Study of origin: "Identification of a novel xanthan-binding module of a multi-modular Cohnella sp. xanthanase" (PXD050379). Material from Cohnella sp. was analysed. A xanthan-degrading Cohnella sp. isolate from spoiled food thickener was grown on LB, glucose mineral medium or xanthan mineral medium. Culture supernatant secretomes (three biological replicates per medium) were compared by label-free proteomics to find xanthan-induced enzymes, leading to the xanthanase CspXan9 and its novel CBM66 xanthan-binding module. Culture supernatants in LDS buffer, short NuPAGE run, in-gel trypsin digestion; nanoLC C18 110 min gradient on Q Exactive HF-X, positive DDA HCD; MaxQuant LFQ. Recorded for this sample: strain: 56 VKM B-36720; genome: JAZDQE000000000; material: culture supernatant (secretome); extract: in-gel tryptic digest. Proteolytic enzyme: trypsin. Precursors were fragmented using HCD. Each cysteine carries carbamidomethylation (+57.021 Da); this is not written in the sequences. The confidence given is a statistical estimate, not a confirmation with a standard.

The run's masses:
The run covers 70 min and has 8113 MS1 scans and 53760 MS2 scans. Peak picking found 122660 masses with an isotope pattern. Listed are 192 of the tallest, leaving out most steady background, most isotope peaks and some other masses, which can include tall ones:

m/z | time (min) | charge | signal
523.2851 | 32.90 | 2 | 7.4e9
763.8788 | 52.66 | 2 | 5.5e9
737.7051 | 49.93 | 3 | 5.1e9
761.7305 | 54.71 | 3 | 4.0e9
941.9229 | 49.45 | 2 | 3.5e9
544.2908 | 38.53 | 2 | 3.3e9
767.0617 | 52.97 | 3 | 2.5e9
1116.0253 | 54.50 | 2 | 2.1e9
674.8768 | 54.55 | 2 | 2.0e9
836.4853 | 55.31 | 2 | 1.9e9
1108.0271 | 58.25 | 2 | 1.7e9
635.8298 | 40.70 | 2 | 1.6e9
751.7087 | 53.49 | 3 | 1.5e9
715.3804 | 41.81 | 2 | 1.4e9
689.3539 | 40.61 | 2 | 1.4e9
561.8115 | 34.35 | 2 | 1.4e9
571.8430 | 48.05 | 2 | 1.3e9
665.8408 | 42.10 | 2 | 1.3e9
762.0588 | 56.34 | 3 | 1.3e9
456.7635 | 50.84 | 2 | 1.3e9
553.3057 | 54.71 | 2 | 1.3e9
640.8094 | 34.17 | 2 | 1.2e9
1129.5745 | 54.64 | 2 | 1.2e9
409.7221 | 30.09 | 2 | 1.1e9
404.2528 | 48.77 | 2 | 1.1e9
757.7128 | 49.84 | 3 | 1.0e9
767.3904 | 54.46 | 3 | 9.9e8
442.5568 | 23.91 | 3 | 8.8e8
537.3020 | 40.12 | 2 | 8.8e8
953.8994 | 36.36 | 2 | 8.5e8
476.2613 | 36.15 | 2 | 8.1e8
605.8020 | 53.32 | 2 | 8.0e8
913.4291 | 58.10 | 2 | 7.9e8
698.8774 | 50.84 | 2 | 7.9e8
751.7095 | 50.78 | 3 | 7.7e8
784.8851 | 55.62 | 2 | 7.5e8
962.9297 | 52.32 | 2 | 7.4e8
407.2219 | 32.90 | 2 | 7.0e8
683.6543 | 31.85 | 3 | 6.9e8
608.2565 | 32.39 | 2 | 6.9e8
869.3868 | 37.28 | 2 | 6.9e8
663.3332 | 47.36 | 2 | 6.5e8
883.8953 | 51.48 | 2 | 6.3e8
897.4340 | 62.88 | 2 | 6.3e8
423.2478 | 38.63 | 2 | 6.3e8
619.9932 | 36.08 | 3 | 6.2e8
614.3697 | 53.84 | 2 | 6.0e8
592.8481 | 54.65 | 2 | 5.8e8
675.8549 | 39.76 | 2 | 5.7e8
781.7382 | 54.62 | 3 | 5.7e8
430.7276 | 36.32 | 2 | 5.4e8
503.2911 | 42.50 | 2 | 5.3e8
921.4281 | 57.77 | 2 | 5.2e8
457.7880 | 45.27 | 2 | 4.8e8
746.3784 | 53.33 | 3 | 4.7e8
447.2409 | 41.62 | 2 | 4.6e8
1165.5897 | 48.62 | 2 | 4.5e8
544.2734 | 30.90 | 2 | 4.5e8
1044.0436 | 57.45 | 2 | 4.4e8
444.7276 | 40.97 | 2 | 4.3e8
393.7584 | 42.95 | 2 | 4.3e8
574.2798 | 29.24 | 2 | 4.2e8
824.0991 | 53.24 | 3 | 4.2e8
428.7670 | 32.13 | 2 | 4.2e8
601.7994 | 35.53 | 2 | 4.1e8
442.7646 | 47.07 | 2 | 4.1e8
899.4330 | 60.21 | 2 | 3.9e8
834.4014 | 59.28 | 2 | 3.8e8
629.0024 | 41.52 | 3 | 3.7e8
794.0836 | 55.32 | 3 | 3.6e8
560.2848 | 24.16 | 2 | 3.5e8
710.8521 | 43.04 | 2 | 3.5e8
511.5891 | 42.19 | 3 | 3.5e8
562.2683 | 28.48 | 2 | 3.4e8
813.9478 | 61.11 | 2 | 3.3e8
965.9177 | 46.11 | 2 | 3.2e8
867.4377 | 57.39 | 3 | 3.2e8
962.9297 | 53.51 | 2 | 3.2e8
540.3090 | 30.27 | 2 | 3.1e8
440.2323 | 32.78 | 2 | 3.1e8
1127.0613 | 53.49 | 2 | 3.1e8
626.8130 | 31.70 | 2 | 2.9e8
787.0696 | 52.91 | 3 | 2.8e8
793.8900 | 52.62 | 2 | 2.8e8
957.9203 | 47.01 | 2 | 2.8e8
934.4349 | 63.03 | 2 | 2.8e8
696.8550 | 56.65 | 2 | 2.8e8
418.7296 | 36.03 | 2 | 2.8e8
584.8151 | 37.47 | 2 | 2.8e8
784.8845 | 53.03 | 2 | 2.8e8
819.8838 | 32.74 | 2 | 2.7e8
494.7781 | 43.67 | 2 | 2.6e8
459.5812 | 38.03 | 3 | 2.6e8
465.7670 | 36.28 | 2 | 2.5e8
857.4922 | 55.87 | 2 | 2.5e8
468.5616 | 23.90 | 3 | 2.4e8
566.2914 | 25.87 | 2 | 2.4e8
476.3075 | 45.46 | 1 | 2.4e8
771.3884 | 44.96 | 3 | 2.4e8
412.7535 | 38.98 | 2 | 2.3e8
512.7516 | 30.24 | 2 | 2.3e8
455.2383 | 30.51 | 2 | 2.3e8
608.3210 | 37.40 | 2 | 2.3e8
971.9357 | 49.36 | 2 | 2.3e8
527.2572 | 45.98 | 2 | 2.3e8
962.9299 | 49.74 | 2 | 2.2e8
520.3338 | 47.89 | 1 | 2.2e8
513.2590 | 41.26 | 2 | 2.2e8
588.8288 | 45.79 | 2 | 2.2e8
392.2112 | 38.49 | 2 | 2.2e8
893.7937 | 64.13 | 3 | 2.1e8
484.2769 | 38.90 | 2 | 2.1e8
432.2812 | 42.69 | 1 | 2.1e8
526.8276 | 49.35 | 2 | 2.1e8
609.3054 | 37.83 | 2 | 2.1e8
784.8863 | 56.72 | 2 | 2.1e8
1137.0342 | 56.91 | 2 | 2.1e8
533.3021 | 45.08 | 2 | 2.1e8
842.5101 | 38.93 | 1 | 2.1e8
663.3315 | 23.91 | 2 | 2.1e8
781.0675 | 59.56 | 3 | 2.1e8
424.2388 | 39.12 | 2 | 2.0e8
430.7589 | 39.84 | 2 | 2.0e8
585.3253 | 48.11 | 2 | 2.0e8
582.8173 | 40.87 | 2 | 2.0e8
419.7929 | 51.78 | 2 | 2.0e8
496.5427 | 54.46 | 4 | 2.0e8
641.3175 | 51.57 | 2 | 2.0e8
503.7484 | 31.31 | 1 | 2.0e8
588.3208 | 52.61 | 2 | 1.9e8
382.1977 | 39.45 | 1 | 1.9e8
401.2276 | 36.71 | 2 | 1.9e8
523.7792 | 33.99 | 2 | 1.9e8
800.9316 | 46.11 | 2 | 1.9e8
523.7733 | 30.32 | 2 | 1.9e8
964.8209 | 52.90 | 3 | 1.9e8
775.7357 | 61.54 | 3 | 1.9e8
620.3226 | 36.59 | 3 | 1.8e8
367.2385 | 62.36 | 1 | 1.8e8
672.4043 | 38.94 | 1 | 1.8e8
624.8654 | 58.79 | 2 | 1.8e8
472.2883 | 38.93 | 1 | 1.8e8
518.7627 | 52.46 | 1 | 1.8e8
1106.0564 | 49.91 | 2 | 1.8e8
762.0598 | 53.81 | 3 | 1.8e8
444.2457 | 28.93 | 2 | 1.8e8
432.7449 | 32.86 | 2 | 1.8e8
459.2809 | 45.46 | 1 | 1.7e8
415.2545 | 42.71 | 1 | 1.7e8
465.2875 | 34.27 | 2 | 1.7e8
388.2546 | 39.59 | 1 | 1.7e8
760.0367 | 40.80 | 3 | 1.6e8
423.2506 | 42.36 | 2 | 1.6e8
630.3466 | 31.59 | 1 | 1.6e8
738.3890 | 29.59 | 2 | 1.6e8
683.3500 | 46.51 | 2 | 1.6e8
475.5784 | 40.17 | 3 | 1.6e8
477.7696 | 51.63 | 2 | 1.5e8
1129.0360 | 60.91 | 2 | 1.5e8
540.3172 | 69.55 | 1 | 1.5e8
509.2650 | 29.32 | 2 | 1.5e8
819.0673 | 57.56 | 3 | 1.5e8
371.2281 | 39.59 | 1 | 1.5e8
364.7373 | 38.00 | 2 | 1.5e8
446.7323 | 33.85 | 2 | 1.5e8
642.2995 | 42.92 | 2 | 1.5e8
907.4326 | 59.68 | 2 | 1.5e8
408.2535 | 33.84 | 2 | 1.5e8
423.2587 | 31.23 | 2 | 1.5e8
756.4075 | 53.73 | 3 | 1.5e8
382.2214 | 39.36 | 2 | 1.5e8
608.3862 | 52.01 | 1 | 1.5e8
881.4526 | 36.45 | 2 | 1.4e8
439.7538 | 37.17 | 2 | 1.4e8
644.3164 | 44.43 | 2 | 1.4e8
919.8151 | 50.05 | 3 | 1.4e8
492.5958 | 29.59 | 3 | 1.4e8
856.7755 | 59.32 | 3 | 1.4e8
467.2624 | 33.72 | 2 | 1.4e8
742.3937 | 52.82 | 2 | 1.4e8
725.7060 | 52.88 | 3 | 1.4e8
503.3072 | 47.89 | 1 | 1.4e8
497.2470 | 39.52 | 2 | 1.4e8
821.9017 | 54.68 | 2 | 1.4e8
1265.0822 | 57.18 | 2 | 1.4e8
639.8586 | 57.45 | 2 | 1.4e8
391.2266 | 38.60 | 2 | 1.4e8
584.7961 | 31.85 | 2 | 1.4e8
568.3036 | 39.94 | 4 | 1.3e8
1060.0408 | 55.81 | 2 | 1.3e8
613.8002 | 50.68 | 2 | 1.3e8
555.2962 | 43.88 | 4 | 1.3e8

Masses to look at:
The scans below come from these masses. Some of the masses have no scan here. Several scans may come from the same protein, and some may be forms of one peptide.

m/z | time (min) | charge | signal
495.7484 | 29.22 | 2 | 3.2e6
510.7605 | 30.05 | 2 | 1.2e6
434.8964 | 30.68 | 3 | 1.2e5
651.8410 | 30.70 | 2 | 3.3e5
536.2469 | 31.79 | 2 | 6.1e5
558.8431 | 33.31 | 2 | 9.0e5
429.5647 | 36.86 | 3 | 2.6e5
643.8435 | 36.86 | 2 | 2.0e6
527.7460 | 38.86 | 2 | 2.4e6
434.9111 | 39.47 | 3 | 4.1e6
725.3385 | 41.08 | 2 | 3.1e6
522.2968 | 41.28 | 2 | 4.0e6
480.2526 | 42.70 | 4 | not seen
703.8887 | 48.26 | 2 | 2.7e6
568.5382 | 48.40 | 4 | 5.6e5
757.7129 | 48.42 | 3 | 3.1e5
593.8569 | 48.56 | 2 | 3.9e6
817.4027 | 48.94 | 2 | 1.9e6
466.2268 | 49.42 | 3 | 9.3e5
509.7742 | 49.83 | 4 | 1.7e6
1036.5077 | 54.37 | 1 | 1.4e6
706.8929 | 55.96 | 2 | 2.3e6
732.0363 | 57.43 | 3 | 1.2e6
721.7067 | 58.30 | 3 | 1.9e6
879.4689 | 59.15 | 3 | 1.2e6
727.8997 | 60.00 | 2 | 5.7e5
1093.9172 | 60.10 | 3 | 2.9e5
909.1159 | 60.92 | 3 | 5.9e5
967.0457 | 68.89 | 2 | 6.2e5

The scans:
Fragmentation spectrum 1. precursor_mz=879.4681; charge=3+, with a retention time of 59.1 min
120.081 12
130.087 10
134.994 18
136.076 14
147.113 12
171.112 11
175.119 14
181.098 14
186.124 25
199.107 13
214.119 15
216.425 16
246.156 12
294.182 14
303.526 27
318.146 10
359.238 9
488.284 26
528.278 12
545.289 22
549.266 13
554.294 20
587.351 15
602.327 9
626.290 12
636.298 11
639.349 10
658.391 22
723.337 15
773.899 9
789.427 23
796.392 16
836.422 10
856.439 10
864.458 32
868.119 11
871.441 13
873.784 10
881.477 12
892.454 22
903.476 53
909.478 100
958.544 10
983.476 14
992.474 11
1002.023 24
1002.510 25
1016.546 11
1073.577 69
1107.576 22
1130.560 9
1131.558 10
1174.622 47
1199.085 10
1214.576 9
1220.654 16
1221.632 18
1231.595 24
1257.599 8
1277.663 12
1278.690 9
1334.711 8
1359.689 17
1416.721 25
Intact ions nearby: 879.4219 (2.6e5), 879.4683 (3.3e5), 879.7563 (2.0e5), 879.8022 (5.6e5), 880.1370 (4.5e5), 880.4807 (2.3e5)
Peptide call: QERPDGLLPTLGGQTGLNMAVELAR
Est. probability: 99%
Fragment assignments: y1 +R 175.119; y2 +A 246.156; y3 +L 359.238; y4 +E 488.284; y5 +V 587.351; y5 2+ 294.182; y6 +A 658.391; y7 +M 789.427; y8 +N 903.476; y9 +L 1016.546; y10 +G 1073.577; y11 +T 1174.622; y13 +GQ 1359.689; y14 +G 1416.721; y17 2+ +PTL 864.458; b5 626.290; b7 +GL 796.392; b8 +L 909.478; b10 +PT 1107.576; b10 2+ 554.294; b11 +L 1220.654; b12 +G 1277.663; b12 2+ 639.349; b13 +G 1334.711; y10-H2O 2+ 528.278; b8-NH3 892.454; b10-H2O 2+ 545.289; b11-NH3 2+ 602.327; b15-NH3 2+ 773.899; b22-H2O 2+ 1130.560; a8 881.477; parent-NH3 3+ 873.784; internal GL 171.112; internal PT-H2O 181.098; internal PT 199.107

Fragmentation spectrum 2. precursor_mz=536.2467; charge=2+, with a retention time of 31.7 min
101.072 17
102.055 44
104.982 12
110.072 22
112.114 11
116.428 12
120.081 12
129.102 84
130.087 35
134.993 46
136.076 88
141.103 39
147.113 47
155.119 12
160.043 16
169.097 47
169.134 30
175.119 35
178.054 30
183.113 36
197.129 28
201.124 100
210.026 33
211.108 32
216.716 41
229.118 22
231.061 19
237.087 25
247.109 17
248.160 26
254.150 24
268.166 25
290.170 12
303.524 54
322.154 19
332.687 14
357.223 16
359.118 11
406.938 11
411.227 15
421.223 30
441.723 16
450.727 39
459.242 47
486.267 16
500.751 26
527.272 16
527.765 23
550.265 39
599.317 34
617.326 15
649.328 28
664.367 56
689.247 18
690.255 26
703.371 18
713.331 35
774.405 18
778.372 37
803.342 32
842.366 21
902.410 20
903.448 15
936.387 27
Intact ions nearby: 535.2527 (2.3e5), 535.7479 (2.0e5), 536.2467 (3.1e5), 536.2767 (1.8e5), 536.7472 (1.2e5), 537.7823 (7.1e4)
Peptide call: EVEYEVM(+15.99)R selected as M+1
Est. probability: 99%
Fragment assignments: y1 +R 175.119; y2 +M(+15.99) 322.154; y3 +V 421.223; y4 +E 550.265; y5 +Y 713.331; y6 +E 842.366; b2 +EV 229.118; y3-CH4SO 357.223; y4-CH4SO 486.267; y5-CH4SO 649.328; y6-CH4SO 778.372; b2-H2O 211.108; a1 102.055; a2 201.124; imm. Y 136.076

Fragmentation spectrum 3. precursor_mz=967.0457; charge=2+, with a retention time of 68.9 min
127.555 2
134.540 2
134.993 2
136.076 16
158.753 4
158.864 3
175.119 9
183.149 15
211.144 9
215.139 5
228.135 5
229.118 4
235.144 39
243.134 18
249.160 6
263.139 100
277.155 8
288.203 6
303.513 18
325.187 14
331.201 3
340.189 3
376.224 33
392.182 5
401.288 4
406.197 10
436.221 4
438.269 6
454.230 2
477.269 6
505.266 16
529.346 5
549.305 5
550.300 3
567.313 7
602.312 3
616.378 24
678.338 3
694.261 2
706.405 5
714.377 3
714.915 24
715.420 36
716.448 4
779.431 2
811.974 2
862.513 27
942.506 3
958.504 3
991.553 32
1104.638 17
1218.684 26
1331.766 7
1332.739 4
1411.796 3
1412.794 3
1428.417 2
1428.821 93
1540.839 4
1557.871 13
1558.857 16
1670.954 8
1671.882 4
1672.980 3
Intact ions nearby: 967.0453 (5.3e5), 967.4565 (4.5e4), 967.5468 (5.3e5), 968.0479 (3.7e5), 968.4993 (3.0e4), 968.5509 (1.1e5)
Peptide call: VYIEPINLEFVSQIIR
Est. probability: 99%
Fragment assignments: y1 +R 175.119; y2 +I 288.203; y3 +I 401.288; y4 +Q 529.346; y5 +S 616.378; y7 +FV 862.513; y8 +E 991.553; y9 +L 1104.638; y10 +N 1218.684; y11 +I 1331.766; y12 +P 1428.821; y12 2+ 714.915; y13 +E 1557.871; y13 2+ 779.431; y14 +I 1670.954; b2 +VY 263.139; b3 +I 376.224; b4 +E 505.266; b5 +P 602.312; y12-NH3 1411.796; y12-NH3 2+ 706.405; y13-NH3 1540.839; a2 235.144; a4 477.269; internal PI-CO 183.149; internal PI 211.144; internal IE-CO 215.139; internal IN 228.135; internal IE 243.134; internal YI-CO 249.160; internal YI 277.155; internal PIN 325.187; internal IEP 340.189; internal YIE 406.197; internal PINL 438.269; internal EPIN 454.230; internal PINLE 567.313; internal PINLEF 714.377; imm. Y 136.076; y12 2+ isotope 715.420; y12-NH3 isotope 1412.794

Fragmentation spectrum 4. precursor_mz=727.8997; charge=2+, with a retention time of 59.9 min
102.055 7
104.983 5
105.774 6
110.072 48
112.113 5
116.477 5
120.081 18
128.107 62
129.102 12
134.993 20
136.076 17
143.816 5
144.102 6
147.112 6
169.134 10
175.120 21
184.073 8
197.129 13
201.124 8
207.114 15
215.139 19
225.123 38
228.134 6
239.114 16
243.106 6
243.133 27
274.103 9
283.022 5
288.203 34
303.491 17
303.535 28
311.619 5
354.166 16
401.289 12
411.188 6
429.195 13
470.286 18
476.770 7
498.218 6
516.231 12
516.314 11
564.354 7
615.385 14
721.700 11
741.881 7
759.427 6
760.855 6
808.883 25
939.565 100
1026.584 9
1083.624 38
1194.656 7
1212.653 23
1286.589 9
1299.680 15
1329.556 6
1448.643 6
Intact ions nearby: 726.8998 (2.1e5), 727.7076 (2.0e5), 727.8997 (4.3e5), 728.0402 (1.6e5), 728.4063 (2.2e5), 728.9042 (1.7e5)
Peptide call: (+42.01)-LSEGSPNIVDLIR
Est. probability: 80%
Fragment assignments: y1 +R 175.120; y2 +I 288.203; y3 +L 401.289; y4 +D 516.314; y5 +V 615.385; y8 +PNI 939.565; y8 2+ 470.286; y9 +S 1026.584; y10 +G 1083.624; y11 +E 1212.653; y12 +S 1299.680; b2 +(+42.01)-LS 243.133; b4 +EG 429.195; b5 +S 516.231; y11-H2O 1194.656; b2-H2O 225.123; b3-H2O 354.166; b4-H2O 411.188; b5-H2O 498.218; a1 128.107; a2 215.139; internal NI 228.134; internal SEG 274.103; imm. E 102.055

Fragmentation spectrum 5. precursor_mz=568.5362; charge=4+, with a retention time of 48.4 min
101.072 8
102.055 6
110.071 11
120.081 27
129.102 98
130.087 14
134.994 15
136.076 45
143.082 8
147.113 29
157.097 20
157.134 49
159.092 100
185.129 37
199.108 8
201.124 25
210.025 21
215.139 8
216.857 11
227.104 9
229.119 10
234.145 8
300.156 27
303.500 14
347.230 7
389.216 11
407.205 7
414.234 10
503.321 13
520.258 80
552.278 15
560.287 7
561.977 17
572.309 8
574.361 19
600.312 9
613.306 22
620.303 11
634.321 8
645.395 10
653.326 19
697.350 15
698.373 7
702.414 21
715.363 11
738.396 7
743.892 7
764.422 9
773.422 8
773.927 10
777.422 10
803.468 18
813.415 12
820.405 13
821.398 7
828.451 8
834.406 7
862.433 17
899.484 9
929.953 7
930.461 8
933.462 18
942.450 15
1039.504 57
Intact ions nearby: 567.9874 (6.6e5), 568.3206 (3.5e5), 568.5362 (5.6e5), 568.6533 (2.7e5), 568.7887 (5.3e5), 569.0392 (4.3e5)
Peptide call: LADLGYKDGLWPEDEHVSVK
Est. probability: 99%
Fragment assignments: y1 +K 147.113; y6 698.373; y7 +D 813.415; y7 2+ 407.205; y8 +E 942.450; y9 +P 1039.504; y9 2+ 520.258; y10 2+ +W 613.306; y16 2+ 929.953; y16 3+ 620.303; b2 +LA 185.129; b3 +D 300.156; b9 933.462; y1-H2O 129.102; y1-NH3 130.087; a2 157.134; internal PE-CO 199.108; internal DL-CO 201.124; internal PE 227.104; internal DL 229.119; internal KDGL 414.234; imm. E 102.055; imm. H 110.071; imm. Y 136.076; imm. W 159.092; y16 2+ isotope 930.461

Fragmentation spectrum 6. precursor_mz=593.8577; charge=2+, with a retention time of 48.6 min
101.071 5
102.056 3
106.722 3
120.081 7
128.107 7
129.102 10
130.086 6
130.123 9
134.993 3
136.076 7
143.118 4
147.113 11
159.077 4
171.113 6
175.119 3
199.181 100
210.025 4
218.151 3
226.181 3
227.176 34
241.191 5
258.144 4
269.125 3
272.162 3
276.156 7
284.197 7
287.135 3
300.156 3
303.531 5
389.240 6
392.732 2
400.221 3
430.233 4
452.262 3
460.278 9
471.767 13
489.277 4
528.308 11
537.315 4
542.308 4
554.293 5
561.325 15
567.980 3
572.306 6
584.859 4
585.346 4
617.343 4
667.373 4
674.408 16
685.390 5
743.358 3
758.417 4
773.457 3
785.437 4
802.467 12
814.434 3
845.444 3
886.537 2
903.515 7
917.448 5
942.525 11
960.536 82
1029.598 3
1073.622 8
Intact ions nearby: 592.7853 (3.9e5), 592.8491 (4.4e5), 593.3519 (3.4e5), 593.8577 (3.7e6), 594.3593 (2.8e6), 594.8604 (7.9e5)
Peptide call: LLGTQLTAIEK
Est. probability: 99%
Fragment assignments: y1 +K 147.113; y2 +E 276.156; y3 +I 389.240; y4 +A 460.278; y5 +T 561.325; y6 +L 674.408; y7 +Q 802.467; y8 +T 903.515; y8 2+ 452.262; y9 +G 960.536; y10 +L 1073.622; y10 2+ 537.315; b2 +LL 227.176; b3 +G 284.197; y1-H2O 129.102; y1-NH3 130.086; y2-H2O 258.144; y5-H2O 2+ 272.162; y7-NH3 785.437; y7-H2O 2+ 392.732; y9-H2O 942.525; y9-H2O 2+ 471.767; y10-H2O 2+ 528.308; a2 199.181; parent-NH3 2+ 585.346; internal LG-CO 143.118; internal GT 159.077; internal LG 171.113; internal GTQ-H2O 269.125; internal GTQ 287.135; internal LGTQ 400.221; imm. Q 101.071; imm. E 102.056

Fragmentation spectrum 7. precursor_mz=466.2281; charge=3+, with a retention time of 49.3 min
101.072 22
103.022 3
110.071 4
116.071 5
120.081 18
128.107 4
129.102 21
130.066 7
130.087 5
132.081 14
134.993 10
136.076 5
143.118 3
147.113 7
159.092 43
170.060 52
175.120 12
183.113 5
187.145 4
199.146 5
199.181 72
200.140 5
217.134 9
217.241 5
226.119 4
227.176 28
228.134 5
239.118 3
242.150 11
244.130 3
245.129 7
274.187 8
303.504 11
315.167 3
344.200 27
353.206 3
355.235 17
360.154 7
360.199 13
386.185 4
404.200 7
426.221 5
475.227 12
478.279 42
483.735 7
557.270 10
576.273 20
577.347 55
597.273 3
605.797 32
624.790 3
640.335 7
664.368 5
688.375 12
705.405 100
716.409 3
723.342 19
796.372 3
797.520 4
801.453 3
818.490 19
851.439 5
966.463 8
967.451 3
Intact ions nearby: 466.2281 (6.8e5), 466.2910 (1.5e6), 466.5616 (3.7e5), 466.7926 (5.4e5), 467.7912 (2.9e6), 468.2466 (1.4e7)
Peptide call: WPFDKFTDANR
Est. probability: 99%
Fragment assignments: y1 +R 175.120; y3 +AN 360.199; y4 +D 475.227; y5 +T 576.273; y6 +F 723.342; y7 +K 851.439; y7 2+ 426.221; y8 +D 966.463; y8 2+ 483.735; y9 2+ +F 557.270; y10 2+ +P 605.797; y10 3+ 404.200; internal PFD 360.154; imm. F 120.081; imm. W 159.092
Likely also present: ILQVGFVR [z=2] - b2 227.176; y2 274.187; b3 355.235; y4 478.279; y5 577.347; y6 705.405; y7 818.490

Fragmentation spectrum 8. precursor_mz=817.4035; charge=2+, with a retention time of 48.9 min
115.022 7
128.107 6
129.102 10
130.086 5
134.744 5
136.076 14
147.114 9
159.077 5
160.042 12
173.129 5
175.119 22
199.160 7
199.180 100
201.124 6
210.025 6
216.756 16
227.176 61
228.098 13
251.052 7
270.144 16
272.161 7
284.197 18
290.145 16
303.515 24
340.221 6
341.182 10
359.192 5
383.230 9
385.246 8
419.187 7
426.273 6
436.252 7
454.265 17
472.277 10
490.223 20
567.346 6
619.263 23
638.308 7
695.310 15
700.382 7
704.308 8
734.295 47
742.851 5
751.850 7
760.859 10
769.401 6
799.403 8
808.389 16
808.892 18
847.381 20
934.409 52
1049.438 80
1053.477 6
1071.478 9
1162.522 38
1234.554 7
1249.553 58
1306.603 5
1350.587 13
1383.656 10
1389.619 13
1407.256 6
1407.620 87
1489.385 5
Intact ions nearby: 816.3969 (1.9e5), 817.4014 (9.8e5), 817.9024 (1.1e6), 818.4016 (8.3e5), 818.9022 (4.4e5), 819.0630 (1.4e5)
Peptide call: ILGTSLDSIDEAEDR
Est. probability: 99%
Fragment assignments: y1 +R 175.119; y2 +D 290.145; y3 +E 419.187; y4 +A 490.223; y5 +E 619.263; y6 +D 734.295; y7 +I 847.381; y8 +S 934.409; y9 +D 1049.438; y10 +L 1162.522; y11 +S 1249.553; y12 +T 1350.587; y13 +G 1407.620; y13 2+ 704.308; y14 2+ +L 760.859; b2 +IL 227.176; b3 +G 284.197; b4 +T 385.246; b5 +S 472.277; b7 +LD 700.382; y13-H2O 1389.619; y13-H2O 2+ 695.310; y14-H2O 2+ 751.850; b5-H2O 454.265; b6-H2O 567.346; b8-H2O 769.401; a2 199.180; parent-H2O 2+ 808.389; parent-NH3 2+ 808.892; internal GT 159.077; internal SL-CO 173.129; internal SL 201.124; internal LGT 272.161; internal LGTS 359.192

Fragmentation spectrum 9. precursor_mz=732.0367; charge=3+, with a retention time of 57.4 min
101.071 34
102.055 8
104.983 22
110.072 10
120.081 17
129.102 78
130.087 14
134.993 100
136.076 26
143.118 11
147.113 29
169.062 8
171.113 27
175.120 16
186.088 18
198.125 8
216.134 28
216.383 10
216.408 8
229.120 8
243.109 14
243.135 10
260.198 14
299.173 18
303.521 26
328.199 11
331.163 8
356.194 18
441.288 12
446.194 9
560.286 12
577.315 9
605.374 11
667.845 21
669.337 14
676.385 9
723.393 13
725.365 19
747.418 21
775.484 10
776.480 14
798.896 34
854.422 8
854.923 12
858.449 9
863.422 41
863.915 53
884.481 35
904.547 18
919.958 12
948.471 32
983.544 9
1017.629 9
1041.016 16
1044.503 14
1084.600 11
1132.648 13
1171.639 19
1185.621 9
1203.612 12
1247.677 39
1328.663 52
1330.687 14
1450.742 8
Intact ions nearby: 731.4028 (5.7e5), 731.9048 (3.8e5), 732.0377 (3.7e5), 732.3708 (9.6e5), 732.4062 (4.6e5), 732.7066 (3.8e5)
Peptide call: IGQGIEFDYSTVHAVW(+31.99)ALR
Est. probability: 70%
Next best: IGQGIEFDYSTVHAVW(+31.99)AIR (confidence 15%)
Fragment assignments (first sequence): y1 +R 175.120; y4 +W(+31.99)AL 577.315; y5 +V 676.385; y6 +A 747.418; y7 +H 884.481; y8 +V 983.544; y9 +T 1084.600; y10 +S 1171.639; y11 2+ +Y 667.845; y12 2+ +D 725.365; y13 2+ +F 798.896; y14 2+ +E 863.422; y15 2+ +I 919.958; y16 2+ +G 948.471; y18 2+ +GQ 1041.016; b2 +IG 171.113; b3 +Q 299.173; b4 +G 356.194; y4-NH3 560.286; y14-H2O 2+ 854.422; y14-NH3 2+ 854.923; a2 143.118; a4 328.199; internal GQG 243.109; imm. Q 101.071; imm. E 102.055; imm. H 110.072; imm. F 120.081; imm. Y 136.076; y14 2+ isotope 863.915

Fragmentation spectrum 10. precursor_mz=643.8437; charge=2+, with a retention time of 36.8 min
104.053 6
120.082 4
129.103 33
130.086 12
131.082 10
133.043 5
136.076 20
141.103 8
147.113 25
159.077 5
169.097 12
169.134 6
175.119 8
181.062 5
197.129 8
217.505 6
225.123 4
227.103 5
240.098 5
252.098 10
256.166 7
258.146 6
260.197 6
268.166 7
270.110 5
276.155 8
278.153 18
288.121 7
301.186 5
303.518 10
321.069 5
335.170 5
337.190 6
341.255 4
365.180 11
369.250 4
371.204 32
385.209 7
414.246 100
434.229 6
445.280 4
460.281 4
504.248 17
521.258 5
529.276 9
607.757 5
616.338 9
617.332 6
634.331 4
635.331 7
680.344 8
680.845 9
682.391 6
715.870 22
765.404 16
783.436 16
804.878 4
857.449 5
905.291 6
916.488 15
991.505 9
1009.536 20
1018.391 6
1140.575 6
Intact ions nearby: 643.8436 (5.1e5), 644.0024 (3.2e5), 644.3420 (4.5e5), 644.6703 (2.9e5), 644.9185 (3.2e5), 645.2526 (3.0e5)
Peptide call: RVDPTLTPEMK
Est. probability: 99%
Fragment assignments: y1 +K 147.113; y2 +M 278.153; y4 +PE 504.248; y8 916.488; b3 +RVD 371.204; b6 +PTL 682.391; b7 +T 783.436; b9 +PE 1009.536; b10 +M 1140.575; y1-H2O 129.103; y1-NH3 130.086; b5-H2O 2+ 276.155; parent-NH3 2+ 635.331; imm. M 104.053

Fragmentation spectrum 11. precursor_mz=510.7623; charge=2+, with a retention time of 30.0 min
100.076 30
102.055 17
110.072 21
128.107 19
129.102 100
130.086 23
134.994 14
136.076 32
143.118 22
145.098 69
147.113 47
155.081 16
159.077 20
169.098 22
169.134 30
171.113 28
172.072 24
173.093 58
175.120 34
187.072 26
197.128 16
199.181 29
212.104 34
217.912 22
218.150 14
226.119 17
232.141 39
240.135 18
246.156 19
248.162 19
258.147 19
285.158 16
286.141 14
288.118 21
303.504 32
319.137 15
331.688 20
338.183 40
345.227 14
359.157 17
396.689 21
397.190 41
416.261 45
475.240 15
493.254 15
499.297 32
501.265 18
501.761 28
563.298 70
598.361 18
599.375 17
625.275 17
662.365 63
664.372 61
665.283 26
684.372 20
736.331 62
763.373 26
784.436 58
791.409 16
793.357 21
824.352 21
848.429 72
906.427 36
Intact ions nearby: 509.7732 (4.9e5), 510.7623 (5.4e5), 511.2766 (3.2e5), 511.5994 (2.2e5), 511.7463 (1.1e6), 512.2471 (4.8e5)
Peptide call: ATGEVM(+15.99)AIGR
Est. probability: 99%
Fragment assignments: y1 +R 175.120; y2 +G 232.141; y3 +I 345.227; y4 +A 416.261; y5 +M(+15.99) 563.298; y6 +V 662.365; y6 2+ 331.688; y7 +E 791.409; y8 +G 848.429; y9 2+ +T 475.240; b2 +AT 173.093; b4 +GE 359.157; y5-CH4SO 499.297; y8-CH4SO 784.436; b2-H2O 155.081; b3-H2O 212.104; a2 145.098; parent-H2O 2+ 501.761; internal GEV 286.141; internal TGE 288.118; imm. E 102.055

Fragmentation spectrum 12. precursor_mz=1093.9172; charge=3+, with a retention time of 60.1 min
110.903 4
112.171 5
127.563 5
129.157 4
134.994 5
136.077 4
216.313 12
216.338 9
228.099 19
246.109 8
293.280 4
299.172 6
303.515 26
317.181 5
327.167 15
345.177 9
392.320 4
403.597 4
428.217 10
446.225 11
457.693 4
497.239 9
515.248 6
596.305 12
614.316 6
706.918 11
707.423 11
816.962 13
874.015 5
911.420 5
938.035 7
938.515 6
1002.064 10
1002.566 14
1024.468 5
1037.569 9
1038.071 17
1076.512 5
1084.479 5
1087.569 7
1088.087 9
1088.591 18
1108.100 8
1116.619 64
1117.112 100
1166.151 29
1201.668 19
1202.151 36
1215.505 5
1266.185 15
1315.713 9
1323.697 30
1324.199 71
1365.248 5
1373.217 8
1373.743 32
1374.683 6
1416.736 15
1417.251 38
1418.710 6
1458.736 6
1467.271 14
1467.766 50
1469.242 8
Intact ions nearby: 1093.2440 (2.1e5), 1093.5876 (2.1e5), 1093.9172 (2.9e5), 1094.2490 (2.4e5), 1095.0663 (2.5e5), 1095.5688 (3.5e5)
Peptide call: GSTVTSVDEAVGTAQELGYPVLVRPSYVLGGR selected as M+2
Est. probability: 90%
Fragment assignments: y13 2+ 706.918; y15 2+ +GY 816.962; y17 2+ +EL 938.035; y18 2+ +Q 1002.064; y19 2+ +A 1037.569; y20 2+ +T 1088.087; y21 2+ +G 1116.619; y22 2+ +V 1166.151; y23 2+ +A 1201.668; y24 2+ +E 1266.185; y25 2+ +D 1323.697; y26 2+ +V 1373.217; y27 2+ +S 1416.736; y28 2+ +T 1467.271; b3 +GST 246.109; b4 +V 345.177; b5 +T 446.225; y21-NH3 2+ 1108.100; y28-NH3 2+ 1458.736; b3-H2O 228.099; b4-H2O 327.167; b5-H2O 428.217; b6-H2O 515.248; b7-H2O 614.316; a4 317.181; parent-NH3 3+ 1087.569; imm. Y 136.077; y13 2+ isotope 707.423; y18 2+ isotope 1002.566; y19 2+ isotope 1038.071; y20 2+ isotope 1088.591; y21 2+ isotope 1117.112; y25 2+ isotope 1324.199; y28 2+ isotope 1467.766

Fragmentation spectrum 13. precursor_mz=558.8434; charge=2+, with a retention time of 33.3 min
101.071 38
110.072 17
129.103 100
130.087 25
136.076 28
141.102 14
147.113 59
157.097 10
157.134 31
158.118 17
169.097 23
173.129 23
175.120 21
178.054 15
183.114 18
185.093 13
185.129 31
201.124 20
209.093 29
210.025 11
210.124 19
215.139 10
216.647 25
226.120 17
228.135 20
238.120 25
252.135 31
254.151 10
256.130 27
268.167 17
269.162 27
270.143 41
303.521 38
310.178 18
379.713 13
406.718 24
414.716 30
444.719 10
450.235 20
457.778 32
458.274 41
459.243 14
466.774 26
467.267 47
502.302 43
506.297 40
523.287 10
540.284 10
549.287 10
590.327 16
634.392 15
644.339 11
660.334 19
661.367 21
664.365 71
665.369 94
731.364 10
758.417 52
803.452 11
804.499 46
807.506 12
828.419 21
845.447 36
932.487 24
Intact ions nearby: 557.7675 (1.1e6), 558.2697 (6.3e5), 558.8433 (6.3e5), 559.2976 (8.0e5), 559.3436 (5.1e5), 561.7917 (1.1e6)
Peptide call: LAQGLKPVYK
Est. probability: 99%
Fragment assignments: y1 +K 147.113; y2 +Y 310.178; y4 +PV 506.297; y5 +K 634.392; y7 +GL 804.499; y9 2+ +AQ 502.302; b2 +LA 185.129; b8 807.506; y1-H2O 129.103; y1-NH3 130.087; y8-NH3 2+ 458.274; a2 157.134; imm. Q 101.071; imm. Y 136.076

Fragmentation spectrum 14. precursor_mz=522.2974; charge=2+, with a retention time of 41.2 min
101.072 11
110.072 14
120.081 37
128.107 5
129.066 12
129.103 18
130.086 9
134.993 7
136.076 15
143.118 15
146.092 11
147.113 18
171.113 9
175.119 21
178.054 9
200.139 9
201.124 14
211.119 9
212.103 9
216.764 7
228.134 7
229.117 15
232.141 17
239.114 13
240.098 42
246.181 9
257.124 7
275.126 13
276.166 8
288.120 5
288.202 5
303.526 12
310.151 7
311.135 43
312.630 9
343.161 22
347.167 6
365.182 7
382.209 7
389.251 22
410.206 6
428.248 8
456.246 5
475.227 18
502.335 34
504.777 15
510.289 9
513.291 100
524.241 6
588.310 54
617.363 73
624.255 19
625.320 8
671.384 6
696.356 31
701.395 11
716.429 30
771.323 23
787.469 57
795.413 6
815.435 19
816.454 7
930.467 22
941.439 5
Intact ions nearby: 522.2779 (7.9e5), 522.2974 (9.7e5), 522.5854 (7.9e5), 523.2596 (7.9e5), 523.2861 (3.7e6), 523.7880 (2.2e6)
Peptide call: QQAVDITIR
Est. probability: 99%
Fragment assignments: y1 +R 175.119; y2 +I 288.202; y3 +T 389.251; y4 +I 502.335; y5 +D 617.363; y6 +V 716.429; y7 +A 787.469; b2 +QQ 257.124; b2-H2O 239.114; b2-NH3 240.098; b3-H2O 310.151; b3-NH3 311.135; b4-NH3 410.206; a1 101.072; parent-H2O 2+ 513.291; internal AV-CO 143.118; internal AV 171.113; internal DI-CO 201.124; internal DI 229.117

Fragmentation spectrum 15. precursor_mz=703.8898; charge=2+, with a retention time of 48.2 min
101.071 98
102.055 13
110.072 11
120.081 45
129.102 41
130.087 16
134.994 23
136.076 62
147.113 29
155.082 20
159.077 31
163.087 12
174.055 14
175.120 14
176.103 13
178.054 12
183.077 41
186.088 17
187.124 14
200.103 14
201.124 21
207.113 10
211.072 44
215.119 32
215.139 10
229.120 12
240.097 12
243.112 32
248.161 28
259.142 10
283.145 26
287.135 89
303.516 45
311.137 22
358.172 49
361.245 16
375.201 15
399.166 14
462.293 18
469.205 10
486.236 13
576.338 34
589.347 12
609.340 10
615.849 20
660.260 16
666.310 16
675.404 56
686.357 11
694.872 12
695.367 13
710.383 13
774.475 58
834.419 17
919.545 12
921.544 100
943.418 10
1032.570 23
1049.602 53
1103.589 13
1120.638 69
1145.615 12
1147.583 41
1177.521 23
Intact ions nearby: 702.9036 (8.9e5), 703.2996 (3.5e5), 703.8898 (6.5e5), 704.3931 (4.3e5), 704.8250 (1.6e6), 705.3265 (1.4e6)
Peptide call: TGQAQFVVNTLTK
Est. probability: 99%
Fragment assignments: y1 +K 147.113; y2 +T 248.161; y3 +L 361.245; y4 +T 462.293; y5 +N 576.338; y6 +V 675.404; y7 +V 774.475; y8 +F 921.544; y9 +Q 1049.602; y10 +A 1120.638; b2 +TG 159.077; b3 +Q 287.135; b4 +A 358.172; b5 +Q 486.236; y1-H2O 129.102; y1-NH3 130.087; y9-NH3 1032.570; y11-H2O 2+ 615.849; b5-NH3 469.205; a3 259.142; parent-NH3 2+ 695.367; internal GQ 186.088; internal QA 200.103; internal TL 215.139; internal QFV 375.201; imm. Q 101.071; imm. F 120.081

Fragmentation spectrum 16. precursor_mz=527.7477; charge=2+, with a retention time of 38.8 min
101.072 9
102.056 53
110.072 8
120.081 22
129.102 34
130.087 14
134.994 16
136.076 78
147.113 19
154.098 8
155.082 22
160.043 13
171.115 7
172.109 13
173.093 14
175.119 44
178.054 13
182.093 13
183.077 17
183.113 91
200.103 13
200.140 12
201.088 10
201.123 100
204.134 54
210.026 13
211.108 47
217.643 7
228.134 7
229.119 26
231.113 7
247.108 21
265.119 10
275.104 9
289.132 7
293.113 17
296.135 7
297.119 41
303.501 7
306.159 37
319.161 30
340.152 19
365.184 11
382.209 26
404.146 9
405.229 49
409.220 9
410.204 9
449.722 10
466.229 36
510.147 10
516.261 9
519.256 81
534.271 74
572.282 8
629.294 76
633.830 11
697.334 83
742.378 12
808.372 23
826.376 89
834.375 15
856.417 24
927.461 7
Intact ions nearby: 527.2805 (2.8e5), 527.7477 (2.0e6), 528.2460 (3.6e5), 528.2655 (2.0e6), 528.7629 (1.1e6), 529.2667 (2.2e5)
Peptide call: EVEYEVMR
Est. probability: 99%
Fragment assignments: y1 +R 175.119; y2 +M 306.159; y3 +V 405.229; y4 +E 534.271; y5 +Y 697.334; y6 +E 826.376; b2 +EV 229.119; y2-NH3 289.132; y4-H2O 516.261; y6-H2O 808.372; b2-H2O 211.108; b3-H2O 340.152; a1 102.056; a2 201.123; internal EY-CO 265.119; internal EY-H2O 275.104; internal EY 293.113; imm. Y 136.076

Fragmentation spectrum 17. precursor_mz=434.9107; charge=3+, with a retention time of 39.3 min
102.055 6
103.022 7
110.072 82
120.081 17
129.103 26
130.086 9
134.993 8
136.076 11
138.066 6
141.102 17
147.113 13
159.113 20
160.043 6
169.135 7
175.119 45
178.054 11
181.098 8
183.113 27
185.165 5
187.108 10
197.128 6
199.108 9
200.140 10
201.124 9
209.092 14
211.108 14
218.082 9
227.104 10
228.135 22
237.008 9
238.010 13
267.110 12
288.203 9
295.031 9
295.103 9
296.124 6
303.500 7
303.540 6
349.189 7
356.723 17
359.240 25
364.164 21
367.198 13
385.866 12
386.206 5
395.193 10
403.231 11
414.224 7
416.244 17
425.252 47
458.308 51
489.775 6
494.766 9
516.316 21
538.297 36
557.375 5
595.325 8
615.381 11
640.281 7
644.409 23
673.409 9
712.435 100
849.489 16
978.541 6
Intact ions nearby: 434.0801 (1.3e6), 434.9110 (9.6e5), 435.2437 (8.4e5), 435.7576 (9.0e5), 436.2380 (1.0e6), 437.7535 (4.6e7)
Peptide call: INPEHPVLIDR
Est. probability: 99%
Fragment assignments: y1 +R 175.119; y3 +ID 403.231; y4 +L 516.316; y5 +V 615.381; y6 +P 712.435; y6 2+ 356.723; y7 +H 849.489; y7 2+ 425.252; y8 +E 978.541; y8 2+ 489.775; y9 2+ +P 538.297; y10 2+ +N 595.325; b2 +IN 228.135; y3-NH3 386.206; y7-H2O 2+ 416.244; b2-NH3 211.108; a2 200.140; internal PV-CO 169.135; internal PV 197.128; internal PE-CO 199.108; internal PE-H2O 209.092; internal PE 227.104; internal EH 267.110; internal PEH 364.164; imm. E 102.055; imm. H 110.072

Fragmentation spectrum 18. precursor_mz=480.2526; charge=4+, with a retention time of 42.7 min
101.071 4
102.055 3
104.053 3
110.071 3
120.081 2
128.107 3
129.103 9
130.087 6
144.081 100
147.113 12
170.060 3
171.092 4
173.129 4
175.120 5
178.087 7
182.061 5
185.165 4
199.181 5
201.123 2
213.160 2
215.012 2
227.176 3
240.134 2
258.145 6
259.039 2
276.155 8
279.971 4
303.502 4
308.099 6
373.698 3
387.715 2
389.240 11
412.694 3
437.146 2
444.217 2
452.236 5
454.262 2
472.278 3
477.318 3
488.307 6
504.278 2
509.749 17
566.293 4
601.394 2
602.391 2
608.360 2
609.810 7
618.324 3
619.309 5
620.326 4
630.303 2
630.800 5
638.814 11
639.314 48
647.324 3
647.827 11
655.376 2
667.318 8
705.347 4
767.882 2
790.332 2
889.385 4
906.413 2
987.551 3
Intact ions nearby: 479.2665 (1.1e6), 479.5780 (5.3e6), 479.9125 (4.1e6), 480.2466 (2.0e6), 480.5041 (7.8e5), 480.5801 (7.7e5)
Compared with scan 8, this peptide measures about 284.19 Da heavier. Shared peaks include scan 8's b2, b5 and y1.
Peptide call: ILGTSLDSIDEAEDRKR
Est. probability: 90%
Fragment assignments: y1 +R 175.120; y6 2+ 387.715; y7 2+ +E 452.236; y8 2+ +D 509.749; y9 2+ +I 566.293; y10 2+ +S 609.810; y11 2+ +D 667.318; b2 +IL 227.176; b5 +GTS 472.278; a2 199.181; imm. E 102.055

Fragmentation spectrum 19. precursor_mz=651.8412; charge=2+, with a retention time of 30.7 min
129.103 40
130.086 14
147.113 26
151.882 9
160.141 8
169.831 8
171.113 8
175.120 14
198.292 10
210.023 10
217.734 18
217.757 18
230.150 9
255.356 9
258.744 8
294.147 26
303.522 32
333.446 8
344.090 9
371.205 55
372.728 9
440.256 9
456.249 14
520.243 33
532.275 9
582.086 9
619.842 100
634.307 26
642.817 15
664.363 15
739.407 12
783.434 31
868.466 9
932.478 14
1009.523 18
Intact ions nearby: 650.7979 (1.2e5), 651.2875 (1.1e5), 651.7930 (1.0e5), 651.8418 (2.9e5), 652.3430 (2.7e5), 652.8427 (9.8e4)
Compared with scan 10, the neutral mass is about 15.99 Da heavier. The peaks in common include scan 10's b3, b7, b9 and y1. Moved by the same mass: scan 10's y2 to 294.147, y4 to 520.243, y8 to 932.478.
Peptide call: RVDPTLTPEM(+15.99)K
Est. probability: 90%
Fragment assignments: y1 +K 147.113; y2 +M(+15.99) 294.147; y4 +PE 520.243; y8 932.478; b3 +RVD 371.205; b7 783.434; b9 +PE 1009.523; y1-H2O 129.103; y1-NH3 130.086; y2-CH4SO 230.150; y4-CH4SO 456.249; parent-CH4SO 2+ 619.842

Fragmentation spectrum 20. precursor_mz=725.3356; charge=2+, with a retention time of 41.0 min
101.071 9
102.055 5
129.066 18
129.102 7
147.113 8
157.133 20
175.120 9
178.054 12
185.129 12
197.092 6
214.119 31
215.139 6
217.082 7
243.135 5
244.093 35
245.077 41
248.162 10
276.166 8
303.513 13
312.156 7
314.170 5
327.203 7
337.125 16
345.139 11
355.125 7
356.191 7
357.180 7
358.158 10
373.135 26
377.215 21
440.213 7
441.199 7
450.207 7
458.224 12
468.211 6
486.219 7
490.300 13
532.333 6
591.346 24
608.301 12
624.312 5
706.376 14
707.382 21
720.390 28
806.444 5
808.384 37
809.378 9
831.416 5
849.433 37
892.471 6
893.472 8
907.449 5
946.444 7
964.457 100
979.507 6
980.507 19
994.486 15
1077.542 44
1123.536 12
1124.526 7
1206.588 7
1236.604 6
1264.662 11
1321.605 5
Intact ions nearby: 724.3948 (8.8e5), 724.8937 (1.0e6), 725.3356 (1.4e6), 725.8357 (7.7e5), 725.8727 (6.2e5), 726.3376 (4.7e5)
Peptide call: GADELDEETLTTR
Est. probability: 90%
Fragment assignments: y1 +R 175.120; y2 +T 276.166; y3 +T 377.215; y4 +L 490.300; y5 +T 591.346; y6 +E 720.390; y7 +E 849.433; y8 +D 964.457; y9 +L 1077.542; y10 +E 1206.588; y11 +D 1321.605; b2 +GA 129.066; b3 +D 244.093; b4 +E 373.135; b5 +L 486.219; y7-H2O 831.416; y8-H2O 946.444; b4-H2O 355.125; b5-H2O 468.211; a2 101.071; a4 345.139; a5 458.224; internal TL 215.139; internal DE-CO 217.082; internal EL 243.135; internal DE 245.077; internal DEL 358.158; imm. E 102.055
Likely also present: AIGGGLSSVGGGSSTIK [z=2] - y1 147.113; b2 185.129; b5 356.191; y8 706.376; y10 892.471; y11 979.507

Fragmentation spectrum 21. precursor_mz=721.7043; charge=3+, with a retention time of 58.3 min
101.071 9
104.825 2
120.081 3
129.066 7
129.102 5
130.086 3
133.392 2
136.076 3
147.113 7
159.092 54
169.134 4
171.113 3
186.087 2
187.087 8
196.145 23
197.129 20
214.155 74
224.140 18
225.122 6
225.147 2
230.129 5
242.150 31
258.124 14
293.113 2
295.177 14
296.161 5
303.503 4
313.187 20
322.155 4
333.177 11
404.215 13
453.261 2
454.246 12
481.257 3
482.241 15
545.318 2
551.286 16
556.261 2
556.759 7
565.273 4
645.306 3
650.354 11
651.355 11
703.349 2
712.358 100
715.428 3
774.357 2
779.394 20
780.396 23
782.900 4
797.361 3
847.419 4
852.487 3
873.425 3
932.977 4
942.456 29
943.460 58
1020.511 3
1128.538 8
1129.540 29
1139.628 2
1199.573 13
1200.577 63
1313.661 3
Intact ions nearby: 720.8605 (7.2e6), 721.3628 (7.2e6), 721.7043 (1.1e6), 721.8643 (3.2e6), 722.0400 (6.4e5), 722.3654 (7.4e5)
Peptide call: IGQGIEFDYSTVHAVWALR selected as M+1
Est. probability: 50%
Next best: IGQGIEFDYSTVHAVWAIR selected as M+1 (confidence 10%); IGQ(+0.98)GIEFDYSTVHAVWAIR (confidence 5%)
Fragment assignments (first sequence): y4 545.318; y6 +AV 715.428; y7 +H 852.487; y10 +STV 1139.628; y13 2+ +FDY 782.900; y14 2+ +E 847.419; b2 +IG 171.113; imm. Q 101.071; imm. F 120.081; imm. Y 136.076; imm. W 159.092

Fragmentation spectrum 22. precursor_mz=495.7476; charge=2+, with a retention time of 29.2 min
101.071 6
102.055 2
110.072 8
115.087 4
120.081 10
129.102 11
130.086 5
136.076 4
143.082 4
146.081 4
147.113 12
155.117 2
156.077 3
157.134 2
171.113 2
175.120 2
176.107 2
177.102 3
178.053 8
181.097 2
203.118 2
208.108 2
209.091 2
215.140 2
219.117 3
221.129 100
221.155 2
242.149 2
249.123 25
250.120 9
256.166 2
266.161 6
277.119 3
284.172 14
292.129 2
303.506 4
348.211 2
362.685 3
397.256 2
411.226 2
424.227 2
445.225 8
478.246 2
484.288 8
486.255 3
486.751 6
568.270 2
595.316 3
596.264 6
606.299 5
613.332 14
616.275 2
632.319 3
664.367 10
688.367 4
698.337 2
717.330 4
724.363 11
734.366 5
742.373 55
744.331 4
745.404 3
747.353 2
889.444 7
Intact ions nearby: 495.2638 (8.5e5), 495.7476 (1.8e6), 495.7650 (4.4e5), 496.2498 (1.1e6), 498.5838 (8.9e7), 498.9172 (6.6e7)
Peptide call: TFEESIHK
Est. probability: 99%
Fragment assignments: y1 +K 147.113; y2 +H 284.172; y3 +I 397.256; y4 +S 484.288; y5 +E 613.332; y6 +E 742.373; y7 +F 889.444; y7 2+ 445.225; b2 +TF 249.123; y1-H2O 129.102; y1-NH3 130.086; y2-H2O 266.161; y5-H2O 595.316; y6-H2O 724.363; y6-H2O 2+ 362.685; a2 221.129; internal FE 277.119; imm. E 102.055; imm. H 110.072; imm. F 120.081

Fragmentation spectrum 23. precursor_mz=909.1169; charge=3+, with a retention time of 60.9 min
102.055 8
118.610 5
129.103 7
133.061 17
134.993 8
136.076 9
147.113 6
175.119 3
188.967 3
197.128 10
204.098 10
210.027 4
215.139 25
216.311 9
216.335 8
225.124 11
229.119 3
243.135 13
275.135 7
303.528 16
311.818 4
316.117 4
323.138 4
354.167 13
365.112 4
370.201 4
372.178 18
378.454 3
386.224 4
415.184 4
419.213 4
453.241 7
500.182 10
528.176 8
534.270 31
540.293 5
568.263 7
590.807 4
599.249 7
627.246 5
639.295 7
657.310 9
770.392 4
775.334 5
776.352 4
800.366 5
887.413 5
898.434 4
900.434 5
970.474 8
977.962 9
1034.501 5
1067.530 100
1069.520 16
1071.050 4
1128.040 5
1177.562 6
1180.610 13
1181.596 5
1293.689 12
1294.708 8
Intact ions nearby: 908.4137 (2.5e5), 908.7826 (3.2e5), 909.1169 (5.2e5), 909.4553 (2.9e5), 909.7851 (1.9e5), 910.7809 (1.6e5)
Peptide call: EIEVDAICDGETVLIPGIMEHVER selected as M+1
Est. probability: 90%
Fragment assignments: y1 +R 175.119; y4 +HVE 540.293; y6 +ME 800.366; y8 +GI 970.474; y9 +P 1067.530; y9 2+ 534.270; y10 +I 1180.610; y10 2+ 590.807; y11 +L 1293.689; y17 2+ 977.962; y18 2+ +I 1034.501; b2 +EI 243.135; b3 +E 372.178; b6 +VDA 657.310; b7 +I 770.392; b2-H2O 225.124; b3-H2O 354.167; b4-H2O 453.241; b5-H2O 568.263; b6-H2O 639.295; a1 102.055; a2 215.139; internal EV 229.119; internal EVDA 415.184

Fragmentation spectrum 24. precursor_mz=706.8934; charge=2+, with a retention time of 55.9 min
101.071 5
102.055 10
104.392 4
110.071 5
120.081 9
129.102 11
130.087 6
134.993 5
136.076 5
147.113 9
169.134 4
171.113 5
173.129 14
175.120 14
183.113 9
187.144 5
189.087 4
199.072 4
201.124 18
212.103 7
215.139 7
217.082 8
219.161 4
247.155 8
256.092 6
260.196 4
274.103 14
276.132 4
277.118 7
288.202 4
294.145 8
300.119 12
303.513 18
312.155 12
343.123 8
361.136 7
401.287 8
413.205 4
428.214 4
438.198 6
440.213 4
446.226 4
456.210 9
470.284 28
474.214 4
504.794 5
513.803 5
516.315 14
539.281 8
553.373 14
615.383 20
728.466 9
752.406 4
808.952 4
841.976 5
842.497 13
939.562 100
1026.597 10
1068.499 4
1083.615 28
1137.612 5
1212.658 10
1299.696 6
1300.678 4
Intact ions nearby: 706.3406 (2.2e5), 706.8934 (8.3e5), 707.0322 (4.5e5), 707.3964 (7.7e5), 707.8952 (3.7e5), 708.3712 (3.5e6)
Peptide call: LSEGSPNIVDLIR
Est. probability: 99%
Fragment assignments: y1 +R 175.120; y2 +I 288.202; y3 +L 401.287; y4 +D 516.315; y5 +V 615.383; y6 +I 728.466; y8 +PN 939.562; y8 2+ 470.284; y9 +S 1026.597; y9 2+ 513.803; y10 +G 1083.615; y11 +E 1212.658; y12 +S 1299.696; b2 +LS 201.124; b5 +EGS 474.214; y9-H2O 2+ 504.794; b2-H2O 183.113; b3-H2O 312.155; b5-H2O 456.210; a2 173.129; a5 446.226; internal SE-CO 189.087; internal SE-H2O 199.072; internal PN 212.103; internal SE 217.082; internal SEG-H2O 256.092; internal SEG 274.103; internal SEGS 361.136; internal PNIVD 539.281; imm. E 102.055

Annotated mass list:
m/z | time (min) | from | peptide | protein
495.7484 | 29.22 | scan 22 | TFEESIHK | carB
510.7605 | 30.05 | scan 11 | ATGEVM(+15.99)AIGR | carB
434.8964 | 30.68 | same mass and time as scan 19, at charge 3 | RVDPTLTPEM(+15.99)K | carB
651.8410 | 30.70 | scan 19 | RVDPTLTPEM(+15.99)K | carB
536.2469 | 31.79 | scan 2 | EVEYEVM(+15.99)R selected as M+1 | carB
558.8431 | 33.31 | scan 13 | LAQGLKPVYK | carB
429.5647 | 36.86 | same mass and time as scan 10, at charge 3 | RVDPTLTPEMK | carB
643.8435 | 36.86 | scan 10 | RVDPTLTPEMK | carB
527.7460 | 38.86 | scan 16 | EVEYEVMR | carB
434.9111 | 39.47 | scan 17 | INPEHPVLIDR | carB
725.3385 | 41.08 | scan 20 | GADELDEETLTTR | carB
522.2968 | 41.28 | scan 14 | QQAVDITIR | carB
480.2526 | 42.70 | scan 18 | ILGTSLDSIDEAEDRKR | carB
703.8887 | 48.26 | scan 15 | TGQAQFVVNTLTK | carB
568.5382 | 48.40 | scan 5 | LADLGYKDGLWPEDEHVSVK | carB
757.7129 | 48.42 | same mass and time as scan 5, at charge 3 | LADLGYKDGLWPEDEHVSVK | carB
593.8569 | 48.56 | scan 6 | LLGTQLTAIEK | carB
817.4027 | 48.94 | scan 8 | ILGTSLDSIDEAEDR | carB
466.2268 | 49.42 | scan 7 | WPFDKFTDANR | carB
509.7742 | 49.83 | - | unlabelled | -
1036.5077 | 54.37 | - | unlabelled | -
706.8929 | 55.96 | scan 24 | LSEGSPNIVDLIR | carB
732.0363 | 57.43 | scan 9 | IGQGIEFDYSTVHAVW(+31.99)ALR (I or L uncertain) | carB
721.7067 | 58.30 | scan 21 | IGQGIEFDYSTVHAVWALR selected as M+1 (only a guess) | carB, if the peptide is right
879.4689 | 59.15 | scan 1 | QERPDGLLPTLGGQTGLNMAVELAR | carB
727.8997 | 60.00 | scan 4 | (+42.01)-LSEGSPNIVDLIR (uncertain) | carB, if the peptide is right
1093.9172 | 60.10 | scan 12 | GSTVTSVDEAVGTAQELGYPVLVRPSYVLGGR selected as M+2 | carB
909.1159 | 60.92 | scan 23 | EIEVDAICDGETVLIPGIMEHVER selected as M+1 | carB
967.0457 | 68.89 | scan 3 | VYIEPINLEFVSQIIR | carB

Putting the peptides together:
- Scans 1, 2, 3, 5, 6, 7, 8, 9, 10, 11, 12, 13, 14, 15, 16, 17, 18, 19, 20, 22, 23 and 24: 20 peptides of Carbamoyl phosphate synthase large chain (carB, A0ABT6TIZ2, Cohnella hashimotonis). These scans cover residues 64-104, 115-125, 215-222, 360-370, 378-395, 411-423, 521-530, 574-592, 663-679, 694-725, 746-756, 762-785, 808-816, 875-894, 905-915 and 997-1022 of its 1071 residues. Scans 4 and 21 may belong here too.